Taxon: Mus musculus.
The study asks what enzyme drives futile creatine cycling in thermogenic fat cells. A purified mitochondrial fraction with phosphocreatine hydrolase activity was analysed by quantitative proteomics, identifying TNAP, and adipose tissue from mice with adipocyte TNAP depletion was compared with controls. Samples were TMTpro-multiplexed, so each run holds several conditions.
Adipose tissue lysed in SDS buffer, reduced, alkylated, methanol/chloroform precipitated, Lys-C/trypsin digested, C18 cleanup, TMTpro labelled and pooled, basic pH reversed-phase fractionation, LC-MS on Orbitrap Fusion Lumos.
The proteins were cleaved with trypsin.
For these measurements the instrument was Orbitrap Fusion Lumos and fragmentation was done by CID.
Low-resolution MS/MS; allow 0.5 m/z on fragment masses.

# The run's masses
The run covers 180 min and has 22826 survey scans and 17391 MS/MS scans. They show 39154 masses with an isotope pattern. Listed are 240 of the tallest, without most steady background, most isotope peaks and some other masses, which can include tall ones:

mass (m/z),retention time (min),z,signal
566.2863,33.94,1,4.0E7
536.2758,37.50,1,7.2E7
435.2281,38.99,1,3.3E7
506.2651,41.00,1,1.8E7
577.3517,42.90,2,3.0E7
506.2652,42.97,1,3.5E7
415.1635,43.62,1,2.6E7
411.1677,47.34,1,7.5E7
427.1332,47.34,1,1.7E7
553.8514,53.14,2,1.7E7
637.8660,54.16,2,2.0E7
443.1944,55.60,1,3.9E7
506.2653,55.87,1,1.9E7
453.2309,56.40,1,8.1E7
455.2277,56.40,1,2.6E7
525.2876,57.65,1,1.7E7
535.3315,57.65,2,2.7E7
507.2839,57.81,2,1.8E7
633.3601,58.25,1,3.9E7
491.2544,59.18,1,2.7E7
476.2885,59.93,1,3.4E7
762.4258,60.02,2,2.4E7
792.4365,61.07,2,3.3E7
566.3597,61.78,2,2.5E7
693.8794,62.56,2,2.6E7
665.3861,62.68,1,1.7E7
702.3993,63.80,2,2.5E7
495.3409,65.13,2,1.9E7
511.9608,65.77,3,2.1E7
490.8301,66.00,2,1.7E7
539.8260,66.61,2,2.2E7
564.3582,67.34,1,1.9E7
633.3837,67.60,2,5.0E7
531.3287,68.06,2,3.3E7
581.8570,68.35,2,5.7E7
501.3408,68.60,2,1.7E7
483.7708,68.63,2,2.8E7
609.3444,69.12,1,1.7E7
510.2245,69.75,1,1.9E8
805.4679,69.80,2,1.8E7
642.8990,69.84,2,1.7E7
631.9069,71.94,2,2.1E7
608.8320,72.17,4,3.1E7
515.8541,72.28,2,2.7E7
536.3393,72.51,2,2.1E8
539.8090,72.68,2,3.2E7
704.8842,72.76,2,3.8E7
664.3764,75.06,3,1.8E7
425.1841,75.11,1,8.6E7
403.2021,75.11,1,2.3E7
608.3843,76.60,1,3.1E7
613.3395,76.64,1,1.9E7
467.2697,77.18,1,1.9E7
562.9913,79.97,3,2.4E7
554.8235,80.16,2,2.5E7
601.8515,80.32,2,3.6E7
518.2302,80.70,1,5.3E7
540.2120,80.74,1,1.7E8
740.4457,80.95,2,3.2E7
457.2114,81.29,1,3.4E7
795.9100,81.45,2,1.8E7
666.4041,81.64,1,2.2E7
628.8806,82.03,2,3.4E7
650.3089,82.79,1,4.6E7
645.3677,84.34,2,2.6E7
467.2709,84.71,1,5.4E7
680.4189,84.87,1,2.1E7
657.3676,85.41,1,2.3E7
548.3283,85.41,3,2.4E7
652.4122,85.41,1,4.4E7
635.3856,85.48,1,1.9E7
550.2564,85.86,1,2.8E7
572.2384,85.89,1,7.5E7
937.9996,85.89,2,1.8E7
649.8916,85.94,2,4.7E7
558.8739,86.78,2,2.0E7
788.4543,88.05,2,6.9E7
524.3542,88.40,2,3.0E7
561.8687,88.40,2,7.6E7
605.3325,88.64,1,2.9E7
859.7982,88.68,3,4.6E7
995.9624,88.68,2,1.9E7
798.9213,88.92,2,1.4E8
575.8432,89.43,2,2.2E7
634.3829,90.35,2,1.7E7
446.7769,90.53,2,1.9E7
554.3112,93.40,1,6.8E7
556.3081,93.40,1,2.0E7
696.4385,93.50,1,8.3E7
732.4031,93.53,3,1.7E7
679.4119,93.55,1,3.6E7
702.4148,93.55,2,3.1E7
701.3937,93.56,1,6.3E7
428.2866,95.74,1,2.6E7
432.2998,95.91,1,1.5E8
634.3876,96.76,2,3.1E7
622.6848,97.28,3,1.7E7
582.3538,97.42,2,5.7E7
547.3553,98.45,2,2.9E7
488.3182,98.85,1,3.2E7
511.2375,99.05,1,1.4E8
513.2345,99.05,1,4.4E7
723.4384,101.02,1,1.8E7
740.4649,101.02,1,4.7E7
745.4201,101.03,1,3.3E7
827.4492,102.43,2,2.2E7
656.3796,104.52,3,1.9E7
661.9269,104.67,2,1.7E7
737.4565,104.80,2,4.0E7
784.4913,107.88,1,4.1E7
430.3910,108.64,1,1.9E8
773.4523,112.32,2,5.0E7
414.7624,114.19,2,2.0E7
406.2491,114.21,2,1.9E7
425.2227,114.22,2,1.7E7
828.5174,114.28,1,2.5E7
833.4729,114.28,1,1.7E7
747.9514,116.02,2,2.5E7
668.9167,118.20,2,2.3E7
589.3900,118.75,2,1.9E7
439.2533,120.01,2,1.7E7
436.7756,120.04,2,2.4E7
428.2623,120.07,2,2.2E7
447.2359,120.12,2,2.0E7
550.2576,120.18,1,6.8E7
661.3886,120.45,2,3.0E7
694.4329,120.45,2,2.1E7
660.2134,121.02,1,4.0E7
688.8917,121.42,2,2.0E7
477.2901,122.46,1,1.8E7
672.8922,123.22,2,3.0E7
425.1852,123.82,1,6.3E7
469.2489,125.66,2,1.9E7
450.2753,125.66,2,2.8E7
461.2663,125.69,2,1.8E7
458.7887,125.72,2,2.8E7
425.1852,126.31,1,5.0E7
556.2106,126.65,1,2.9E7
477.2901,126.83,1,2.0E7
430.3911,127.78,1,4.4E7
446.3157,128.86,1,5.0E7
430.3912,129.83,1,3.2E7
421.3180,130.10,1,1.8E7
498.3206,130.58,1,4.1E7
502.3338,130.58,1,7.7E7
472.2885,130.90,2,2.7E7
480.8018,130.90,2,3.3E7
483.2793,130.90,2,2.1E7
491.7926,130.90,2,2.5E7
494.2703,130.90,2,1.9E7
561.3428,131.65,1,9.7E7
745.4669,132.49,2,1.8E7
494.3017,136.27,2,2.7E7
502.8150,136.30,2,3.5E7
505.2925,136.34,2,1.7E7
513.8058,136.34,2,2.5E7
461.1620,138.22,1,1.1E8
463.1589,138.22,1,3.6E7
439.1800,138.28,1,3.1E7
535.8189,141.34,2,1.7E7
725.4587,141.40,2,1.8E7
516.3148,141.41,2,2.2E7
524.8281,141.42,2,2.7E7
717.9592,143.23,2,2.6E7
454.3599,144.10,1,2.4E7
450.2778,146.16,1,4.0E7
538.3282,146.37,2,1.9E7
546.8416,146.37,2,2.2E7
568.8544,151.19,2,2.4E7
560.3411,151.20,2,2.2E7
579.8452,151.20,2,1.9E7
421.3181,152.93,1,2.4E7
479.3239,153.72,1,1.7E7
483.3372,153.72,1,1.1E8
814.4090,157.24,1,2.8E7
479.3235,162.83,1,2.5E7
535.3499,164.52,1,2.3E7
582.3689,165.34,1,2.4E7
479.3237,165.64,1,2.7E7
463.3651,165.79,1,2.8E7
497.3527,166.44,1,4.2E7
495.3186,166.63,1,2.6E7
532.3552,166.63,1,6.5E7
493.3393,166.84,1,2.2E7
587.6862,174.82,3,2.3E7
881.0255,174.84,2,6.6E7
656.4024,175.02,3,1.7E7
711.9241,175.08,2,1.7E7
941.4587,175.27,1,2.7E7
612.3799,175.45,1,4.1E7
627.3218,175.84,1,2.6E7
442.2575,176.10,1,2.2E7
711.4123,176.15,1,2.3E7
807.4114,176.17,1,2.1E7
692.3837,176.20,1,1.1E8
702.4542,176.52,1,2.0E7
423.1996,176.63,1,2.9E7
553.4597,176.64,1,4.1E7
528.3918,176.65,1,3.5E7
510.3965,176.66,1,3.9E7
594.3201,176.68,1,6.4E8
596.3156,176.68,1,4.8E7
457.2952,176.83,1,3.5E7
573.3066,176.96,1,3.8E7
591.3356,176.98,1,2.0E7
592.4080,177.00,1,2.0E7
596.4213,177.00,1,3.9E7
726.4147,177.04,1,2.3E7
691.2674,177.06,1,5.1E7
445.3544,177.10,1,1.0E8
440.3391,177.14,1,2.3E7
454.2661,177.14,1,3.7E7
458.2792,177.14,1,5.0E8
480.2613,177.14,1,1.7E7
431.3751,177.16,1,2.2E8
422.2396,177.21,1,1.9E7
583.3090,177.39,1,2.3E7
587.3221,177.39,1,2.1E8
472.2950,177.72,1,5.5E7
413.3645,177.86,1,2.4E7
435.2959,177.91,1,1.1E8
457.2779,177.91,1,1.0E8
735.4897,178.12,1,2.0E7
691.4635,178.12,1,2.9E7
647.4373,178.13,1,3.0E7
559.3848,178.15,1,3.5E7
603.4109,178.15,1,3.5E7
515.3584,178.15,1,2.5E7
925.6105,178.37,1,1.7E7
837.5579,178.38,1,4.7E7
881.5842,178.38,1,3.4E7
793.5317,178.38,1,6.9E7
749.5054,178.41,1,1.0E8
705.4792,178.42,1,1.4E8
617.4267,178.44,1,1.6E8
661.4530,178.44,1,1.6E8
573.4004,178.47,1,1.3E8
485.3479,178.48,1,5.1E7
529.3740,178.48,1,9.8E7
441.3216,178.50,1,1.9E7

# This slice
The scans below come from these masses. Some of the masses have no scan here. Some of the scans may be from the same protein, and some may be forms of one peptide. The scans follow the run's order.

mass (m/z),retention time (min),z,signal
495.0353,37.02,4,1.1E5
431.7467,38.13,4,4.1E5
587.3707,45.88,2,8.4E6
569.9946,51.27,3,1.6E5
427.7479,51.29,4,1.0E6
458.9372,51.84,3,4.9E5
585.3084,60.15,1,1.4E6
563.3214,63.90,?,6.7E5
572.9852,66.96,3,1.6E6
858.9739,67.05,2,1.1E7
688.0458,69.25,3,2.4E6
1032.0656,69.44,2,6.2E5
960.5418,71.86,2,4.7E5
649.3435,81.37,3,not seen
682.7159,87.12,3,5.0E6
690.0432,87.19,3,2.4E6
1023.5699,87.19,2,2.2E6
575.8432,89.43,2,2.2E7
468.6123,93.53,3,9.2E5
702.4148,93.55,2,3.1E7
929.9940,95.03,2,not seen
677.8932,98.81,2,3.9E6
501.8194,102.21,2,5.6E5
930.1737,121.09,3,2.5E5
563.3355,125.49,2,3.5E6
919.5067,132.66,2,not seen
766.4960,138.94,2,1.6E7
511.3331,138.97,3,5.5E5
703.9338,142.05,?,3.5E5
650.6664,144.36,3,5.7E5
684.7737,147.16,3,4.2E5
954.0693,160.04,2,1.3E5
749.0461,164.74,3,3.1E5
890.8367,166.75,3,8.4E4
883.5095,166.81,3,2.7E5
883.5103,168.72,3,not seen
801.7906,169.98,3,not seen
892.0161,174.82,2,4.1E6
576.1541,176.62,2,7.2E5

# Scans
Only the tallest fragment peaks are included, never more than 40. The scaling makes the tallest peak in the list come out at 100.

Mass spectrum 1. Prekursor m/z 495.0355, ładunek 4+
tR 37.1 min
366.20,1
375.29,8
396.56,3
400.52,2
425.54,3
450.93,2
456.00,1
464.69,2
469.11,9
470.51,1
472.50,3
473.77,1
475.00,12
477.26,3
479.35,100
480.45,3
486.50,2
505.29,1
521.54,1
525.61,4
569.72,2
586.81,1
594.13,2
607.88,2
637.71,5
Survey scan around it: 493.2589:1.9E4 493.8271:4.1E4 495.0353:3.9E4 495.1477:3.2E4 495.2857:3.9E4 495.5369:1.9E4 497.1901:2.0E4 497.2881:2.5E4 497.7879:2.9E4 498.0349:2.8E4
Assigned peaks:
469.11  y6^2
525.61  y7^2
594.13  y8^2
477.26  a2
Best match: (tmt)-M(ox)QAQSHLHGIK(tmt)PR - firm

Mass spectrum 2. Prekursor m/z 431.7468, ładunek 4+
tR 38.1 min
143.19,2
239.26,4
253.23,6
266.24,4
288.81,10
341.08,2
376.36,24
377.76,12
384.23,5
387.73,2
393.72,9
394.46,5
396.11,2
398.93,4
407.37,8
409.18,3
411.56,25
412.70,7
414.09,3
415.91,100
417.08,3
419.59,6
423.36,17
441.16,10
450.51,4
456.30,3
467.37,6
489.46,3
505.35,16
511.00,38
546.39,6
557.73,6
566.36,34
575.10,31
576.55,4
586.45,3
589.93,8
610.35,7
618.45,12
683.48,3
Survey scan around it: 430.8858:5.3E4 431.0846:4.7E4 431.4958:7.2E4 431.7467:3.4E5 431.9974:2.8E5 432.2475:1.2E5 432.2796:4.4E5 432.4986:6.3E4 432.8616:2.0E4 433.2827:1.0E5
Assigned peaks:
376.36  y1
489.46  y2
546.39  y3
683.48  y4
398.93  y5^2
467.37  y6^2
511.00  y7^2
575.10  y8^2
505.35  b2
576.55  b3
288.81  b3^2
589.93  b8^2
393.72  b8^3
618.45  b9^2
Best match: (tmt)-M(ox)QAQSHLHGIK(tmt) - firm

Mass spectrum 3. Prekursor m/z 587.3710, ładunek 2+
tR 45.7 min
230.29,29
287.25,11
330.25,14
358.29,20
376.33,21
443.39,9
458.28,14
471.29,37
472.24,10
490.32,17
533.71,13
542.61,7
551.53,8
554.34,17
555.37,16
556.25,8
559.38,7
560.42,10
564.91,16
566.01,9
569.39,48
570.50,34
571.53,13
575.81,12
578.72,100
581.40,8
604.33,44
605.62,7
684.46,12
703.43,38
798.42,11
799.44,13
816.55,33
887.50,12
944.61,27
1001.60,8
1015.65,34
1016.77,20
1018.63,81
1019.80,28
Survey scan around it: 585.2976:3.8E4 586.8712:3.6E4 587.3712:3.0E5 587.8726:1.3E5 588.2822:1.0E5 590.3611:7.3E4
Assigned peaks:
376.33  y1
490.32  y2
604.33  y3
703.43  y4
816.55  y5
887.50  y6
287.25  b1
358.29  b2
471.29  b3
684.46  b5
798.42  b6
799.44  y5-17
330.25  a2
443.39  a3
578.72  prec-18^2
472.24  b3 isotope
Best match: (tmt)-GALVNNK(tmt) - firm

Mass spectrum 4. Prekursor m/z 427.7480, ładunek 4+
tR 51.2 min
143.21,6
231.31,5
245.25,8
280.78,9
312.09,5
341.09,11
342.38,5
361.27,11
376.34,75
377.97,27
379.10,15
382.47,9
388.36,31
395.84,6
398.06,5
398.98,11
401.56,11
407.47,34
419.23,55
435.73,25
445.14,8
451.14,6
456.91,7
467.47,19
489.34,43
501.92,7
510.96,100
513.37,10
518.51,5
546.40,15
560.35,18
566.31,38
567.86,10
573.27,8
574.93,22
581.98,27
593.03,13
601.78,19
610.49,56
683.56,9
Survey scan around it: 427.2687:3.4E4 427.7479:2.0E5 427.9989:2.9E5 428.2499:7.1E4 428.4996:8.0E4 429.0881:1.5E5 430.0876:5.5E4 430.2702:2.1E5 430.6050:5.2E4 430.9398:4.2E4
Compared with scan 2, this peptide measures about 16.00 Da lighter. Shared peaks include that scan's y1, y3, y4, y5^2, y6^2, y7^2 and y8^2. Moved by the same mass, divided by the ion's charge: scan 2's b3 to 560.35, b8^2 to 581.98.
Assigned peaks:
376.34  y1
546.40  y3
683.56  y4
342.38  y4^2
398.98  y5^2
467.47  y6^2
510.96  y7^2
341.09  y7^3
574.93  y8^2
361.27  b1
560.35  b3
388.36  b5^2
456.91  b6^2
513.37  b7^2
581.98  b8^2
501.92  y7-18^2
407.47  y9^3 or b9^3
489.34  b2 or y2
610.49  b9^2 or y9^2
Best match: (tmt)-MQAQSHLHGIK(tmt) - firm

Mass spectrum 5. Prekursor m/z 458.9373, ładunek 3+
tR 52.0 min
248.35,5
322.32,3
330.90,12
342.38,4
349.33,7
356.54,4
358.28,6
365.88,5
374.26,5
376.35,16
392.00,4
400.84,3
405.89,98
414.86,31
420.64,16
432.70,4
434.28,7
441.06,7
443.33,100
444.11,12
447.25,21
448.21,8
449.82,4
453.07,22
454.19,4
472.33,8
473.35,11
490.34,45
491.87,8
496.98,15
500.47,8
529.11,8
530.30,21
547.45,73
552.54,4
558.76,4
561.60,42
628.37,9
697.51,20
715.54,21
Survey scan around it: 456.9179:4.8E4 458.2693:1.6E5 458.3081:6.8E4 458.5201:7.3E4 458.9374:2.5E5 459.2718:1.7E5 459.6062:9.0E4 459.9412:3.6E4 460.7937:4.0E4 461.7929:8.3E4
Assigned peaks:
376.35  y1
490.34  y2
547.45  y3
330.90  y4^2
374.26  y5^2
628.37  b4
715.54  b5
414.86  b6^2
443.33  b7^2
472.33  y2-18
473.35  y2-17
530.30  y3-17
400.84  y6-18^2
349.33  b5-18^2
405.89  b6-18^2
434.28  b7-18^2
453.07  prec-18^3
Best match: (tmt)-ETPASLGNK(tmt) - firm

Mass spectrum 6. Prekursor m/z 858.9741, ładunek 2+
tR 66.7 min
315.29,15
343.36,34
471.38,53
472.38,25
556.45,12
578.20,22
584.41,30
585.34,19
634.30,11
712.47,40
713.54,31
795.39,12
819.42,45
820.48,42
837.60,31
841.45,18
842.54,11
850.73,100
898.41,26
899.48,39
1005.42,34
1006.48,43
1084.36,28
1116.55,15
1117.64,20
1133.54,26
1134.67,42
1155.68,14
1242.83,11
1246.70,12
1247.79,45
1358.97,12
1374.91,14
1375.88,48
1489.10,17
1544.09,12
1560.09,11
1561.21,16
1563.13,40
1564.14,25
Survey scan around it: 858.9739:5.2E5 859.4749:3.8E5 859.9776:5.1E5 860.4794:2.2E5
Assigned peaks:
634.30  y6
819.42  y8
1005.42  y10
1133.54  y11
1246.70  y12
343.36  b1
471.38  b2
584.41  b3
712.47  b4
898.41  b6
1116.55  y11-17
315.29  a1
556.45  a3
Best match: (tmt)-LQIQGEGQASSTIR - good

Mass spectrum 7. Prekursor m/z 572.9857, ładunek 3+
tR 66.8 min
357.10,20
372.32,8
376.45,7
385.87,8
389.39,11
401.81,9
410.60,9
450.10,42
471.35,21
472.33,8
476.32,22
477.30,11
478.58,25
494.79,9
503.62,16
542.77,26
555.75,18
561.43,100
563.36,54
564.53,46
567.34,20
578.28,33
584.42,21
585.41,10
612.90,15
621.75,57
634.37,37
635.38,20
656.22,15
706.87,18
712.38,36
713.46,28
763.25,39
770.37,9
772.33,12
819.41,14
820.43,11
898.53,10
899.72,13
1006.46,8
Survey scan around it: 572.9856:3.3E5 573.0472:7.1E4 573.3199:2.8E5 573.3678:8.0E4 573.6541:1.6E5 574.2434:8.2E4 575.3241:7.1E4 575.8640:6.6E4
Same neutral mass as scan 6, in a different charge state and at about the same time. Shared peaks include scan 6's b2, b3, b4, b6, y6 and y8.
Assigned peaks:
389.39  y3
476.32  y4
563.36  y5
634.37  y6
819.41  y8
503.62  y10^2
471.35  b2
584.42  b3
712.38  b4
898.53  b6
478.58  b7^2
578.28  b9^2
621.75  b10^2
472.33  b2 isotope
585.41  b3 isotope
Best match: (tmt)-LQIQGEGQASSTIR - firm

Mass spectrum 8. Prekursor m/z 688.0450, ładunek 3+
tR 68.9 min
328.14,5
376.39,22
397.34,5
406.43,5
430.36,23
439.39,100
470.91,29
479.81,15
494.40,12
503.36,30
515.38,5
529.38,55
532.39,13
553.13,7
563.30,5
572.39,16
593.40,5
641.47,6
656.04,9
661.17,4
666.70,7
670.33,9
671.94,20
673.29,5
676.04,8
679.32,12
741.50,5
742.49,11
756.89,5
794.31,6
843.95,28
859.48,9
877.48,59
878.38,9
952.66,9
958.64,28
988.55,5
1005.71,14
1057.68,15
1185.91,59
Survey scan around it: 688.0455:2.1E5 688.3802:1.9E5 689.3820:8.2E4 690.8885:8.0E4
Assigned peaks:
376.39  y1
532.39  y3
679.32  y4
877.48  y6
439.39  y6^2
1005.71  y7
503.36  y7^2
553.13  y8^2
661.17  y10^2
641.47  b4
742.49  b5
958.64  b7
479.81  b7^2
1057.68  b8
529.38  b8^2
1185.91  b9
593.40  b9^2
843.95  b14^2
515.38  y3-17
988.55  y7-17
494.40  y7-18^2
470.91  b7-18^2
756.89  b12-18^2
878.38  y6 isotope
Best match: (tmt)-VNPTTSEVQPTM(ox)GVK(tmt) - firm

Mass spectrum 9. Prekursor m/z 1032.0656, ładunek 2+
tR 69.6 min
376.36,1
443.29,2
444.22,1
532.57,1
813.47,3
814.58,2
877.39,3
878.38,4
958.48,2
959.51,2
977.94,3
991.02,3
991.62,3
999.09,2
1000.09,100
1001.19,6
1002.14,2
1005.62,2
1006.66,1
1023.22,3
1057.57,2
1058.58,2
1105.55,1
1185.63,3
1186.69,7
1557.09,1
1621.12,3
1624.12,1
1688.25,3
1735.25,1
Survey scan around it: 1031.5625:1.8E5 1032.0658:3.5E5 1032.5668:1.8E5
Against scan 8, the neutral mass is about 1.00 Da heavier. Recurring here: that scan's b7, b8, y1, y3 and y6.
Assigned peaks:
376.36  y1
532.57  y3
877.39  y6
1621.12  y13
443.29  b2
958.48  b7
1057.57  b8
1186.69  b9
1023.22  prec-18^2
Best match: (tmt)-VNPTTSEVQ(deam)PTM(ox)GVK(tmt) - tentative; or (tmt)-VNPTTSEVQPTM(ox)GVK(tmt) at M+1 - speculative

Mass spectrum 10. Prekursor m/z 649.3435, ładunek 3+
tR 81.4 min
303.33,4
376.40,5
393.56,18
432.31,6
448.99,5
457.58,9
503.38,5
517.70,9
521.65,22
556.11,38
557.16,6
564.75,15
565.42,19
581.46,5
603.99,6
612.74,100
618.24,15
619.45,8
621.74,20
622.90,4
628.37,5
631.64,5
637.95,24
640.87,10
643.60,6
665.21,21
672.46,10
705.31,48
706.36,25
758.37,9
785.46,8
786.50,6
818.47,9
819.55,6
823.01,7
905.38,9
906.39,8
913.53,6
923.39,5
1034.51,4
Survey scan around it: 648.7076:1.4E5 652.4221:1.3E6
Assigned peaks:
432.31  y3
503.38  y4
618.24  y5
705.31  y6
818.47  y7
905.38  y8
517.70  y9^2
581.46  y10^2
637.95  y11^2
672.46  b4
785.46  b5
913.53  b6
521.65  b7^2
564.75  b8^2
621.74  b9^2
665.21  b10^2
758.37  b12^2
556.11  b8-18^2
612.74  b9-18^2
706.36  y6 isotope
Best match: (tmt)-QISNLQQSISDAEQR - firm

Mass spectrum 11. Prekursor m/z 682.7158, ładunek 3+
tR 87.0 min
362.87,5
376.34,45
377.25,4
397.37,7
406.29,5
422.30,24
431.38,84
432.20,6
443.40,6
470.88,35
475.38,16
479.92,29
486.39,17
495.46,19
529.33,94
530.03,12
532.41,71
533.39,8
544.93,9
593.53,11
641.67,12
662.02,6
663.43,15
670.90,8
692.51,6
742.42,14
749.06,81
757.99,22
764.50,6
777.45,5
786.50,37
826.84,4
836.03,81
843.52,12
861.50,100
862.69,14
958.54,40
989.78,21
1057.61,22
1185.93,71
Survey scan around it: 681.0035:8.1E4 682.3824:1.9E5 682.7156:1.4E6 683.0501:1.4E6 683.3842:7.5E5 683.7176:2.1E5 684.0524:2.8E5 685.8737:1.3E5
Compared with scan 8, the neutral mass is about 15.99 Da lighter. Shared peaks include scan 8's b5, b7, b7^2, b8, b8^2, b9^2, y1 and y3. Shifted by that mass, divided by the ion's charge: scan 8's b14^2 to 836.03, y4 to 663.43, y6 to 861.50, y6^2 to 431.38, y7^2 to 495.46.
Assigned peaks:
376.34  y1
475.38  y2
532.41  y3
663.43  y4
764.50  y5
861.50  y6
431.38  y6^2
495.46  y7^2
544.93  y8^2
443.40  b2
742.42  b5
958.54  b7
479.92  b7^2
1057.61  b8
529.33  b8^2
593.53  b9^2
692.51  b11^2
757.99  b12^2
786.50  b13^2
836.03  b14^2
843.52  y6-18
486.39  y7-18^2
470.88  b7-18^2
749.06  b12-18^2
777.45  b13-18^2
377.25  y1 isotope
533.39  y3 isotope
862.69  y6 isotope
Best match: (tmt)-VNPTTSEVQPTMGVK(tmt) - firm

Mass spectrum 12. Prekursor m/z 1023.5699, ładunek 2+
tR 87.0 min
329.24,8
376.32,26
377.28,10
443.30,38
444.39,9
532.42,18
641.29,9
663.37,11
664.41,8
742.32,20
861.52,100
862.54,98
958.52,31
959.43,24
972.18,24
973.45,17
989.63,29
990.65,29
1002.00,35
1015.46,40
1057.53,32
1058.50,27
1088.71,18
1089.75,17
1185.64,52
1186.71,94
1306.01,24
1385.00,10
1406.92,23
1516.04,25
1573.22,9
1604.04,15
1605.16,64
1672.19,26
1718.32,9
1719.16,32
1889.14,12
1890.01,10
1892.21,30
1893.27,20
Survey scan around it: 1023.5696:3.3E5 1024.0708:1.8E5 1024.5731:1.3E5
Same neutral mass as scan 11, at another charge and at about the same time. Recurring here: scan 11's b2, b5, b7, b8, y1, y3, y4 and y6.
Assigned peaks:
376.32  y1
532.42  y3
663.37  y4
861.52  y6
989.63  y7
1088.71  y8
1604.04  y13
329.24  b1
443.30  b2
641.29  b4
742.32  b5
958.52  b7
1057.53  b8
1185.64  b9
1015.46  prec-17^2
444.39  b2 isotope
Best match: (tmt)-VNPTTSEVQPTMGVK(tmt) - firm

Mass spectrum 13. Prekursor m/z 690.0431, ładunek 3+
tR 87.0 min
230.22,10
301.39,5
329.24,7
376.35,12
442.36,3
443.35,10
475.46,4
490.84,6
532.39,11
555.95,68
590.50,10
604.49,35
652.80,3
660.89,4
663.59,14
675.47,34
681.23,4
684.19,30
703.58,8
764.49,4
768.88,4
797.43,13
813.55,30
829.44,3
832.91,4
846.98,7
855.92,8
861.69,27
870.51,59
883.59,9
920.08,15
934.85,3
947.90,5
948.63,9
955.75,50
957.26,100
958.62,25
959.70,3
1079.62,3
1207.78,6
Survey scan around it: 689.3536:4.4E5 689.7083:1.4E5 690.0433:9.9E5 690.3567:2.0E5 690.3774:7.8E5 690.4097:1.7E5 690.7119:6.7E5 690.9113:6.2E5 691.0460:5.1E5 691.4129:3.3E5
Assigned peaks: no assignments
Best match: unassigned

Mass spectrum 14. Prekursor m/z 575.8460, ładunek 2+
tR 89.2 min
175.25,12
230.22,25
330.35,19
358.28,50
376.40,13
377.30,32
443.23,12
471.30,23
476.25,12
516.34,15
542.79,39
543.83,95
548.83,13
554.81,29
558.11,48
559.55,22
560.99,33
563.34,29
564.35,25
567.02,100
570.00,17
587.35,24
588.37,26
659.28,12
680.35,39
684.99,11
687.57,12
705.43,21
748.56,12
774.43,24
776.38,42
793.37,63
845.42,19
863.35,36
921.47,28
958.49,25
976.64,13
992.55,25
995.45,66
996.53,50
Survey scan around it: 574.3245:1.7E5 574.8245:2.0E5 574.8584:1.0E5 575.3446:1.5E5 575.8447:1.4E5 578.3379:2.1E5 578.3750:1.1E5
Assigned peaks:
175.25  y1
680.35  y6
793.37  y7
358.28  b1
471.30  b2
558.11  b3
705.43  b4
776.38  b5
863.35  b6
976.64  b7
845.42  b6-18
958.49  b7-18
330.35  a1
443.23  a2
567.02  prec-18^2
Best match: (tmt)-QISFASLR - firm

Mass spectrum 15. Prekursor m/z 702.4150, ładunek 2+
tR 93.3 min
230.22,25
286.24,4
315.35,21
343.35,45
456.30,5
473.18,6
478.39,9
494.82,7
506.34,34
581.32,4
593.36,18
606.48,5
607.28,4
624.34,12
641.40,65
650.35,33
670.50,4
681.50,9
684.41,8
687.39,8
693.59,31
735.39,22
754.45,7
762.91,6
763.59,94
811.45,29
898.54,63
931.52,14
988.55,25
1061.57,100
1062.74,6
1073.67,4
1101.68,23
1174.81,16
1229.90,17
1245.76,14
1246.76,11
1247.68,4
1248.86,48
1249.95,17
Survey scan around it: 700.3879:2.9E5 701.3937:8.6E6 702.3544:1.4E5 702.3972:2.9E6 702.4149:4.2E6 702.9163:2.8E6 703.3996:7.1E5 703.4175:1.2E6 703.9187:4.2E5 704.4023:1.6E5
Assigned peaks:
473.18  y4
641.40  y6
754.45  y7
811.45  y8
898.54  y9
1061.57  y10
343.35  b1
506.34  b2
593.36  b3
650.35  b4
763.59  b5
931.52  b7
988.55  b8
1101.68  b9
1229.90  b10
286.24  y2-17
456.30  y4-17
624.34  y6-17
315.35  a1
478.39  a2
735.39  a5
1073.67  a9
693.59  prec-18^2
1062.74  y10 isotope
Best match: (tmt)-LYSGLPAGIQR - firm

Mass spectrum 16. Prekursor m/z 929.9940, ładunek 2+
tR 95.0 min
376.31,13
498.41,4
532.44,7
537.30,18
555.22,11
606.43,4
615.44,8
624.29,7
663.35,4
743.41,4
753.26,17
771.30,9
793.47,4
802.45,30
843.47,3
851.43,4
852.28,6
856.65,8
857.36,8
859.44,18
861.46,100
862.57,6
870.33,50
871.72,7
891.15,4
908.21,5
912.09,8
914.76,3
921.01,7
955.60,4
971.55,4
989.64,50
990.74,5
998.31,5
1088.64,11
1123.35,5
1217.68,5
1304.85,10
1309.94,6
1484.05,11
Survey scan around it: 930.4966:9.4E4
Relative to scan 12, the neutral mass is about 187.15 Da lighter. Recurring here: that scan's y1, y3, y4, y6, y7 and y8. Shifted by that mass: scan 12's b5 to 555.22, b7 to 771.30, b8 to 870.33, b9 to 998.31.
Assigned peaks:
376.31  y1
532.44  y3
663.35  y4
861.46  y6
989.64  y7
1088.64  y8
1217.68  y9
1304.85  y10
802.45  y13^2
859.44  y14^2
555.22  b5
771.30  b7
870.33  b8
998.31  b9
843.47  y6-18
971.55  y7-18
793.47  y13-18^2
537.30  b5-18
624.29  b6-18
753.26  b7-18
852.28  b8-18
743.41  a7
921.01  prec-18^2
862.57  y6 isotope
990.74  y7 isotope
Best match: (ac)-VNPTTSEVQPTMGVK(tmt) - firm

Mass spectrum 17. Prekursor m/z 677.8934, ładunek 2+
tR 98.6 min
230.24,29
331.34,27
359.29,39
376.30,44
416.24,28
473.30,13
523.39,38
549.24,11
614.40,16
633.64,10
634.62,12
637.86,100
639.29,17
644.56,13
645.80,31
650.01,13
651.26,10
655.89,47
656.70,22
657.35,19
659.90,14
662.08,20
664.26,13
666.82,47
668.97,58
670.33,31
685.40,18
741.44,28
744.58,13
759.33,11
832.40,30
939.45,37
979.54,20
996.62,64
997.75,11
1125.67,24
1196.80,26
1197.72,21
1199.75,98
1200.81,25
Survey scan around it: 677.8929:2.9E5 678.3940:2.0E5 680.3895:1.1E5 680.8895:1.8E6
Assigned peaks:
376.30  y1
523.39  y2
670.33  y3
741.44  y4
939.45  y6
996.62  y7
359.29  b1
416.24  b2
614.40  b4
685.40  b5
832.40  b6
979.54  b7
331.34  a1
657.35  a5
668.97  prec-18^2
997.75  y7 isotope
Best match: (tmt)-EGPTAFFK(tmt) - firm

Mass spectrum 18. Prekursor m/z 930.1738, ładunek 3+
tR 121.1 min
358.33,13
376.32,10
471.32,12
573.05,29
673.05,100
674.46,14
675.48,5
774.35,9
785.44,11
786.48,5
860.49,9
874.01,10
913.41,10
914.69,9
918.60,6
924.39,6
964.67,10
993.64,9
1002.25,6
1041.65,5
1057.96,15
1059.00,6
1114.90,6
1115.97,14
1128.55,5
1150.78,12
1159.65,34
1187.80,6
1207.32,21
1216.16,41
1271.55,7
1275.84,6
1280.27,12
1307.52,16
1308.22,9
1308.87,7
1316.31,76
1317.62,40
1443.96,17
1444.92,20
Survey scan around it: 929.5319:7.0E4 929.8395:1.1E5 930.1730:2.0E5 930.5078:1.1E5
Assigned peaks:
376.32  y1
674.46  y4
860.49  y6
573.05  y8^2
673.05  y10^2
774.35  y12^2
874.01  y14^2
1002.25  y16^2
1115.97  y18^2
358.33  b1
471.32  b2
785.44  b5
913.41  b6
1041.65  b7
1128.55  b8
964.67  b15^2
1057.96  b17^2
1114.90  b18^2
675.48  y4 isotope
Best match: (tmt)-QISNLQQSISDAEQRGENALK(tmt) at M+1 - tentative; or (tmt)-QISNLQQSISDAEQ(deam)RGENALK(tmt) - speculative

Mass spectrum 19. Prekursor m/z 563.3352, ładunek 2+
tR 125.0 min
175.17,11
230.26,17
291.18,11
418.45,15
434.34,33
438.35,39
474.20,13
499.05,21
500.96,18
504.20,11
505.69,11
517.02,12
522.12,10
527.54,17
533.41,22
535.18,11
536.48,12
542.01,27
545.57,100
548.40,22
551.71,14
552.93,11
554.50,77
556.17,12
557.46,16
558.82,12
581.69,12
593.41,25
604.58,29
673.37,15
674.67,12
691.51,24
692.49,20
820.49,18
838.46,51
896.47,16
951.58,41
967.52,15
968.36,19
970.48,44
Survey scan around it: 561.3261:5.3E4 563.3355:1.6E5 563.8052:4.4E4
Assigned peaks:
175.17  y1
593.41  y5
692.49  y6
434.34  b2
533.41  b3
604.58  b4
691.51  b5
838.46  b6
951.58  b7
673.37  b5-18
820.49  b6-18
554.50  prec-18^2
Best match: (tmt)-GFVASFLR - firm

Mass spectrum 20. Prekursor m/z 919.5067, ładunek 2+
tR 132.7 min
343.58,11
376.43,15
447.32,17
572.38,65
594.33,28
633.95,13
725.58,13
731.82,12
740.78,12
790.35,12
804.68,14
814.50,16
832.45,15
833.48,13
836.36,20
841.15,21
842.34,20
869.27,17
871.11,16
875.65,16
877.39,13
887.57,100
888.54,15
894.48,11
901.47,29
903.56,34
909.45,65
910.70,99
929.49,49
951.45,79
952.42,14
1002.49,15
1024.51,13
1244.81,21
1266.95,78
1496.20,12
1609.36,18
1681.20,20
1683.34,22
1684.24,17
Assigned peaks:
376.43  y1
447.32  y2
887.57  y6
1002.49  y7
1266.95  y9
633.95  y9^2
572.38  b3
836.36  b5
951.45  b6
910.70  prec-18^2
888.54  y6 isotope
952.42  b6 isotope
Best match: (tmt)-LNDLEDALQQAK(tmt), carrying a sodium ion in place of a proton (+21.982 Da) at an undetermined site - good

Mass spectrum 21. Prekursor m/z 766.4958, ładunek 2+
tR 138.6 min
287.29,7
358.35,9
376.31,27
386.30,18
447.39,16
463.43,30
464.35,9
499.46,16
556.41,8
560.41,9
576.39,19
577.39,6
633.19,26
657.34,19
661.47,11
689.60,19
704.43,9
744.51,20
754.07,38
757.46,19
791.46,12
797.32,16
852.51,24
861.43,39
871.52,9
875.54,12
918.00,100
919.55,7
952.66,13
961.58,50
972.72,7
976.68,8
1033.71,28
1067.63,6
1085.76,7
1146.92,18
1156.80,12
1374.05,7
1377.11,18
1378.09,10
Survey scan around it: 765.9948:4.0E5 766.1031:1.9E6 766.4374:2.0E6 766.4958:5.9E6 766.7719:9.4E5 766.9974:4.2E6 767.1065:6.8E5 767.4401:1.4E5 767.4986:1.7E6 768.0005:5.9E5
Assigned peaks:
376.31  y1
447.39  y2
560.41  y3
661.47  y4
875.54  y6
976.68  y7
1033.71  y8
1146.92  y9
287.29  b1
386.30  b2
499.46  b3
556.41  b4
657.34  b5
871.52  b7
972.72  b8
1085.76  b9
1156.80  b10
744.51  y5-18
1067.63  b9-18
358.35  a2 or y1-18
757.46  prec-18^2
Best match: (tmt)-GVLGTITTLAK(tmt) - firm

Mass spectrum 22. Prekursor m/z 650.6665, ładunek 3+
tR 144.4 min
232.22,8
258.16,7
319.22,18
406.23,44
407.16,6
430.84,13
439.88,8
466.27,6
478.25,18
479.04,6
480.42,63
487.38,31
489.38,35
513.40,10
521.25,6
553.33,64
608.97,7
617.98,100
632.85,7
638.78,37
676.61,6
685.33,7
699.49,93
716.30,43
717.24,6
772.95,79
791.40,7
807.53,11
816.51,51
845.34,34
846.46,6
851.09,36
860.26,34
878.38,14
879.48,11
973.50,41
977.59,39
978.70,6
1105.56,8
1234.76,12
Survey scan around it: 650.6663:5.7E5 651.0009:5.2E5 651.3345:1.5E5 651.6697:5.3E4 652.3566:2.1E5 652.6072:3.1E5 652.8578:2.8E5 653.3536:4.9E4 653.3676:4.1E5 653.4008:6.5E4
Assigned peaks:
232.22  y2
319.22  y3
406.23  y4
553.33  y5
716.30  y6
845.34  y7
973.50  y8
487.38  y8^2
513.40  b3
676.61  b4
791.40  b5
878.38  b6
439.88  b6^2
977.59  b7
489.38  b7^2
1105.56  b8
1234.76  b9
617.98  b9^2
699.49  b10^2
772.95  b11^2
816.51  b12^2
860.26  b13^2
478.25  y8-18^2
480.42  b7-18^2
608.97  b9-18^2
807.53  b12-18^2
851.09  b13-18^2
407.16  y4 isotope
717.24  y6 isotope
846.46  y7 isotope
978.70  b7 isotope
Best match: (tmt)-IGLYDSVQEYFSSGR - firm

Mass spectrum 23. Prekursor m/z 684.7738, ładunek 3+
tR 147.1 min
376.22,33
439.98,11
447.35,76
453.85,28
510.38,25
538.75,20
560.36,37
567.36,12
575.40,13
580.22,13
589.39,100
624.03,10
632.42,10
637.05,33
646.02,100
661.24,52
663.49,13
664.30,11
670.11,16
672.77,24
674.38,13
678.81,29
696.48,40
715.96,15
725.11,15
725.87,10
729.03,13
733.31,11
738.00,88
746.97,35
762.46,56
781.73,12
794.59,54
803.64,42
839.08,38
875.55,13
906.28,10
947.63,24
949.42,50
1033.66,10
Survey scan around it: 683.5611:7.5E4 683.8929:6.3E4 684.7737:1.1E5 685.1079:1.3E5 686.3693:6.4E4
Against scan 21, this peptide measures about 520.32 Da heavier. Recurring here: that scan's y1, y2, y3, y4, y6 and y8.
Assigned peaks:
376.22  y1
447.35  y2
560.36  y3
661.24  y4
762.46  y5
875.55  y6
1033.66  y8
453.85  b4^2
510.38  b5^2
538.75  b6^2
589.39  b7^2
646.02  b8^2
696.48  b9^2
746.97  b10^2
803.64  b11^2
839.08  b12^2
637.05  b8-18^2
738.00  b10-18^2
794.59  b11-18^2
678.81  prec-18^3
Best match: (tmt)-YK(tmt)GVLGTITTLAK(tmt) - firm

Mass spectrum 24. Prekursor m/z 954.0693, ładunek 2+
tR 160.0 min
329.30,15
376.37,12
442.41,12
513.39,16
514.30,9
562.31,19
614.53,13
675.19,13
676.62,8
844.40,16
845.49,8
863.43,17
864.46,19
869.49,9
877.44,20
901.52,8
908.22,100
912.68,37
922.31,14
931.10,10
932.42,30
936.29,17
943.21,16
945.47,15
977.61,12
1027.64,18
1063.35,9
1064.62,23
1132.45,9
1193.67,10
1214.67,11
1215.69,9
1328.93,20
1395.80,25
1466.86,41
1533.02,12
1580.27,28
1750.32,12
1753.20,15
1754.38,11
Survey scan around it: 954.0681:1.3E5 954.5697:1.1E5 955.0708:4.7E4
Assigned peaks:
376.37  y1
562.31  y2
675.19  y3
863.43  y5
329.30  b1
442.41  b2
513.39  b3
614.53  b4
844.40  b6
1214.67  b10-18
845.49  b6 isotope
1215.69  b10-18 isotope
Best match: (tmt)-VIATTESLSTLWK(tmt) - firm

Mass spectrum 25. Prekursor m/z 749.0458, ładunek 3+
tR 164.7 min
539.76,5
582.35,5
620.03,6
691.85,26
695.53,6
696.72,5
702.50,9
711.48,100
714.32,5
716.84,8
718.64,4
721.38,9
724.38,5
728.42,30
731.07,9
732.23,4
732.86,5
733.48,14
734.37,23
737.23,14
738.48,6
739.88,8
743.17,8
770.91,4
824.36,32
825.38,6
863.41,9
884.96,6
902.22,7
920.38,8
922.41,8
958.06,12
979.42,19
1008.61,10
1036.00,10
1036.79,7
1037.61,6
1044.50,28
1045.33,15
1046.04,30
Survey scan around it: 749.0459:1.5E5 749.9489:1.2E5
Assigned peaks:
863.41  y7
711.48  y11^2
958.06  y15^2
582.35  b3
695.53  b4
824.36  b5
691.85  b9^2
922.41  b13^2
979.42  b14^2
1036.00  b15^2
702.50  y11-18^2
825.38  b5 isotope
Best match: (tmt)-THNLEPYFESFINNLR + a sodium ion in place of a proton (+21.982 Da) (site open) - good

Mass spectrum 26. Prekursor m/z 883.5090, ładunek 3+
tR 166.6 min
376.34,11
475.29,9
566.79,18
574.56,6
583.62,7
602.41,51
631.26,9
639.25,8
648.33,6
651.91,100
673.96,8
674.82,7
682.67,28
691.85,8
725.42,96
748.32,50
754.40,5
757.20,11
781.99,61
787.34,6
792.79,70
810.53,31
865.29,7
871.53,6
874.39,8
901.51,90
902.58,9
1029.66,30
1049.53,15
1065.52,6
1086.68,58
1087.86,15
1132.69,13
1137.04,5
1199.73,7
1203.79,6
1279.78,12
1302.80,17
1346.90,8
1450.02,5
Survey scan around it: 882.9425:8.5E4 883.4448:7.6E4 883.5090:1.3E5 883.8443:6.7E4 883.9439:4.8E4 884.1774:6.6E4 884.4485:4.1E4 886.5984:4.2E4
Assigned peaks:
376.34  y1
475.29  y2
574.56  y3
901.51  y6
1029.66  y7
1086.68  y8
1199.73  y9
1346.90  y10
673.96  y10^2
1132.69  b10
566.79  b10^2
1203.79  b11
602.41  b11^2
1302.80  b12
651.91  b12^2
1450.02  b13
725.42  b13^2
781.99  b14^2
810.53  b15^2
874.39  b16^2
1137.04  b21^2
1065.52  y19-18^2
902.58  y6 isotope
Best match: (tmt)-ISAGLM(ox)TGGVAVFIGQPTEVVK(tmt) - firm

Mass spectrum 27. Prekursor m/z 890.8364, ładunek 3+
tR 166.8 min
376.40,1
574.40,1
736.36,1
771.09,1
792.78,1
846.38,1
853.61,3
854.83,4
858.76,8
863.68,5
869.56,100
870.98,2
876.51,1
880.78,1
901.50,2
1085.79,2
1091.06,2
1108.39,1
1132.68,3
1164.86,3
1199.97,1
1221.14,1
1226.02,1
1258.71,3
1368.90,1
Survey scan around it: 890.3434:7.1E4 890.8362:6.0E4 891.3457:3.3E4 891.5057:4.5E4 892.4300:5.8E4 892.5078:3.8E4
Assigned peaks:
1085.79  y19^2
1164.86  y21^2
1132.68  b10
Best match: (tmt)-ISAGLM(ox)TGGVAVFIGQPTEVVK(tmt) plus a sodium ion in place of a proton (+21.982 Da), site not determined - tentative

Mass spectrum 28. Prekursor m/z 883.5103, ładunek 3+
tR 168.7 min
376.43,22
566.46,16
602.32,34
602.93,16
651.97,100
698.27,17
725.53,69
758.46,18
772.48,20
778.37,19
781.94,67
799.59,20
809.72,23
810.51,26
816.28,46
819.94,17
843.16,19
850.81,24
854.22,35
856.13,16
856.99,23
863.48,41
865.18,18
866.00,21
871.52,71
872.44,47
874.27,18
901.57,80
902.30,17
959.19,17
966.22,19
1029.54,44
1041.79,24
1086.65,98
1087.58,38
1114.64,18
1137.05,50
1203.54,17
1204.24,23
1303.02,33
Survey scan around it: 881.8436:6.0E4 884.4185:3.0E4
Same precursor as scan 26, but 2 min later. Shared peaks include that scan's b13^2, b14^2, b15^2, b21^2, y1, y6, y7 and y8.
Assigned peaks:
376.43  y1
901.57  y6
1029.54  y7
1086.65  y8
1203.54  b11
602.32  b11^2
651.97  b12^2
725.53  b13^2
781.94  b14^2
810.51  b15^2
1137.05  b21^2
799.59  y13-18^2
1114.64  b10-18
Best match: (tmt)-ISAGLM(ox)TGGVAVFIGQPTEVVK(tmt) - good

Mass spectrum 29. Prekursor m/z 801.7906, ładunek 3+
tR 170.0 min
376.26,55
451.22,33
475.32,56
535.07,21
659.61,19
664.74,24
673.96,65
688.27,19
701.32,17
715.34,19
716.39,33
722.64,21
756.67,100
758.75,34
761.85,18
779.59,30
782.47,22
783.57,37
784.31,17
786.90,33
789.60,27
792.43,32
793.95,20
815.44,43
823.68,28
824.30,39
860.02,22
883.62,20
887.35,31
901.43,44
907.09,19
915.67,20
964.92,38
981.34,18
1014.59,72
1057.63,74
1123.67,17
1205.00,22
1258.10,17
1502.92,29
Compared with scan 26, this peptide measures about 245.16 Da lighter. Recurring here: that scan's y1, y2, y6 and y10^2. Shifted by that mass, divided by the ion's charge: scan 26's b10 to 887.35, b12 to 1057.63, b14^2 to 659.61, b15^2 to 688.27, b21^2 to 1014.59.
Assigned peaks:
376.26  y1
475.32  y2
901.43  y6
451.22  y6^2
673.96  y10^2
758.75  y12^2
981.34  y17^2
887.35  b10
1057.63  b12
659.61  b14^2
688.27  b15^2
1502.92  b16
915.67  b19^2
964.92  b20^2
1014.59  b21^2
883.62  y6-18
Best match: ISAGLMTGGVAVFIGQPTEVVK(tmt) - good

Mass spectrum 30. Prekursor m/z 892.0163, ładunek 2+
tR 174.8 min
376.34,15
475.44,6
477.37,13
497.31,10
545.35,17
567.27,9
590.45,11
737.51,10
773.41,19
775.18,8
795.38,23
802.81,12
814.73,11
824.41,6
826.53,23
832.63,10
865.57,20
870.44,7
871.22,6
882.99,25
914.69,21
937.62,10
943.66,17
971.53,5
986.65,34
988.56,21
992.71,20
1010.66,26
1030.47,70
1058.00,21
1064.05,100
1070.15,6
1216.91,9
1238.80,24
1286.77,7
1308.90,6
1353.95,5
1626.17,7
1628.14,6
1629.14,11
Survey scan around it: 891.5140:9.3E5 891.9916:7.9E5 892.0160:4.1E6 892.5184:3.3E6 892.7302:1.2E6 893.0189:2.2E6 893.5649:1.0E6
Assigned peaks:
376.34  y1
475.44  y2
988.56  y7
1238.80  y9
1353.95  y10
545.35  b3
795.38  b5
1308.90  b10
971.53  y7-17
882.99  prec-18^2
Best match: (tmt)-SLDLDSIIAEVK(tmt) + a sodium ion in place of a proton (+21.982 Da) (site open) - tentative

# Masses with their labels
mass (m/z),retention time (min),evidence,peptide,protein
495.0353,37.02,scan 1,(tmt)-M(ox)QAQSHLHGIK(tmt)PR,Ucp1
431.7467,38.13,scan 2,(tmt)-M(ox)QAQSHLHGIK(tmt),Ucp1
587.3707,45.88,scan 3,(tmt)-GALVNNK(tmt),Ucp1
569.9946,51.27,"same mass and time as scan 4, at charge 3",(tmt)-MQAQSHLHGIK(tmt),Ucp1
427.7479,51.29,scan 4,(tmt)-MQAQSHLHGIK(tmt),Ucp1
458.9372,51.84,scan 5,(tmt)-ETPASLGNK(tmt),Ucp1
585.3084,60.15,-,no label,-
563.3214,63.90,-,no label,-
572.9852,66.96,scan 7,(tmt)-LQIQGEGQASSTIR,Ucp1
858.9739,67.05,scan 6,(tmt)-LQIQGEGQASSTIR,Ucp1
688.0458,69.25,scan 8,(tmt)-VNPTTSEVQPTM(ox)GVK(tmt),Ucp1
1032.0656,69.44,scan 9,(tmt)-VNPTTSEVQ(deam)PTM(ox)GVK(tmt) (uncertain),"Ucp1, if the peptide is right"
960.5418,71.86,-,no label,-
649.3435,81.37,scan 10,(tmt)-QISNLQQSISDAEQR,"KRT1 of Homo sapiens (or a close relative), a contaminant"
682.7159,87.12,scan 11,(tmt)-VNPTTSEVQPTMGVK(tmt),Ucp1
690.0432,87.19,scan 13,no label,-
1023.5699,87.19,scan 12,(tmt)-VNPTTSEVQPTMGVK(tmt),Ucp1
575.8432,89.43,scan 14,(tmt)-QISFASLR,Ucp1
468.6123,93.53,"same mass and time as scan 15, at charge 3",(tmt)-LYSGLPAGIQR,Ucp1
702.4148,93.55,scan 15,(tmt)-LYSGLPAGIQR,Ucp1
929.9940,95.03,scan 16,(ac)-VNPTTSEVQPTMGVK(tmt),Ucp1
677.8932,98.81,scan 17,(tmt)-EGPTAFFK(tmt),Ucp1
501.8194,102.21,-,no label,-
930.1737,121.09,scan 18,(tmt)-QISNLQQSISDAEQRGENALK(tmt) at M+1 (uncertain),"KRT1 of Homo sapiens (or a close relative), a contaminant, if the peptide is right"
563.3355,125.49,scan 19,(tmt)-GFVASFLR,Ucp1
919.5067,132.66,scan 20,(tmt)-LNDLEDALQQAK(tmt) with a sodium ion in place of a proton (+21.982 Da); the site is not settled,"KRT1 of Homo sapiens (or a close relative), a contaminant"
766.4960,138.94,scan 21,(tmt)-GVLGTITTLAK(tmt),Ucp1
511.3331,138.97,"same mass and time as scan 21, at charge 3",(tmt)-GVLGTITTLAK(tmt),Ucp1
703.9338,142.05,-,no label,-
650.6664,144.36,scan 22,(tmt)-IGLYDSVQEYFSSGR,Ucp1
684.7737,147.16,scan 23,(tmt)-YK(tmt)GVLGTITTLAK(tmt),Ucp1
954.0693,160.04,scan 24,(tmt)-VIATTESLSTLWK(tmt),Ucp1
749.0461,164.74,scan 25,"(tmt)-THNLEPYFESFINNLR, carrying a sodium ion in place of a proton (+21.982 Da) at an undetermined site","KRT1 of Homo sapiens (or a close relative), a contaminant"
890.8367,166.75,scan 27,(tmt)-ISAGLM(ox)TGGVAVFIGQPTEVVK(tmt) with a sodium ion in place of a proton (+21.982 Da); the site is not settled (only a guess),"Ucp1, if the peptide is right"
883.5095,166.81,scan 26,(tmt)-ISAGLM(ox)TGGVAVFIGQPTEVVK(tmt),Ucp1
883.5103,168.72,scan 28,(tmt)-ISAGLM(ox)TGGVAVFIGQPTEVVK(tmt),Ucp1
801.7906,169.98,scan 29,ISAGLMTGGVAVFIGQPTEVVK(tmt),Ucp1
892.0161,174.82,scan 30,(tmt)-SLDLDSIIAEVK(tmt) + a sodium ion in place of a proton (+21.982 Da) (site open) (only a guess),"KRT1 of Homo sapiens (or a close relative), a contaminant, if the peptide is right"
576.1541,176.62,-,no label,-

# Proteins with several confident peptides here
- Scans 1, 2, 3, 4, 5, 6, 7, 8, 11, 12, 14, 15, 16, 17, 19, 21, 22, 23, 24, 26, 28 and 29: 15 peptides of Mitochondrial brown fat uncoupling protein 1 (Ucp1, P12242). These scans cover residues 2-16, 41-67, 74-138, 141-153, 163-175, 200-206 and 262-277 of its 307 residues. Scans 9 and 27 may belong here too.
- Scans 10, 20 and 25: 3 peptides of Keratin, type II cytoskeletal 1 (KRT1, P04264, Homo sapiens), a common contaminant. These scans cover residues 224-239, 418-432 and 444-455 of its 644 residues. Scans 18 and 30 may belong here too.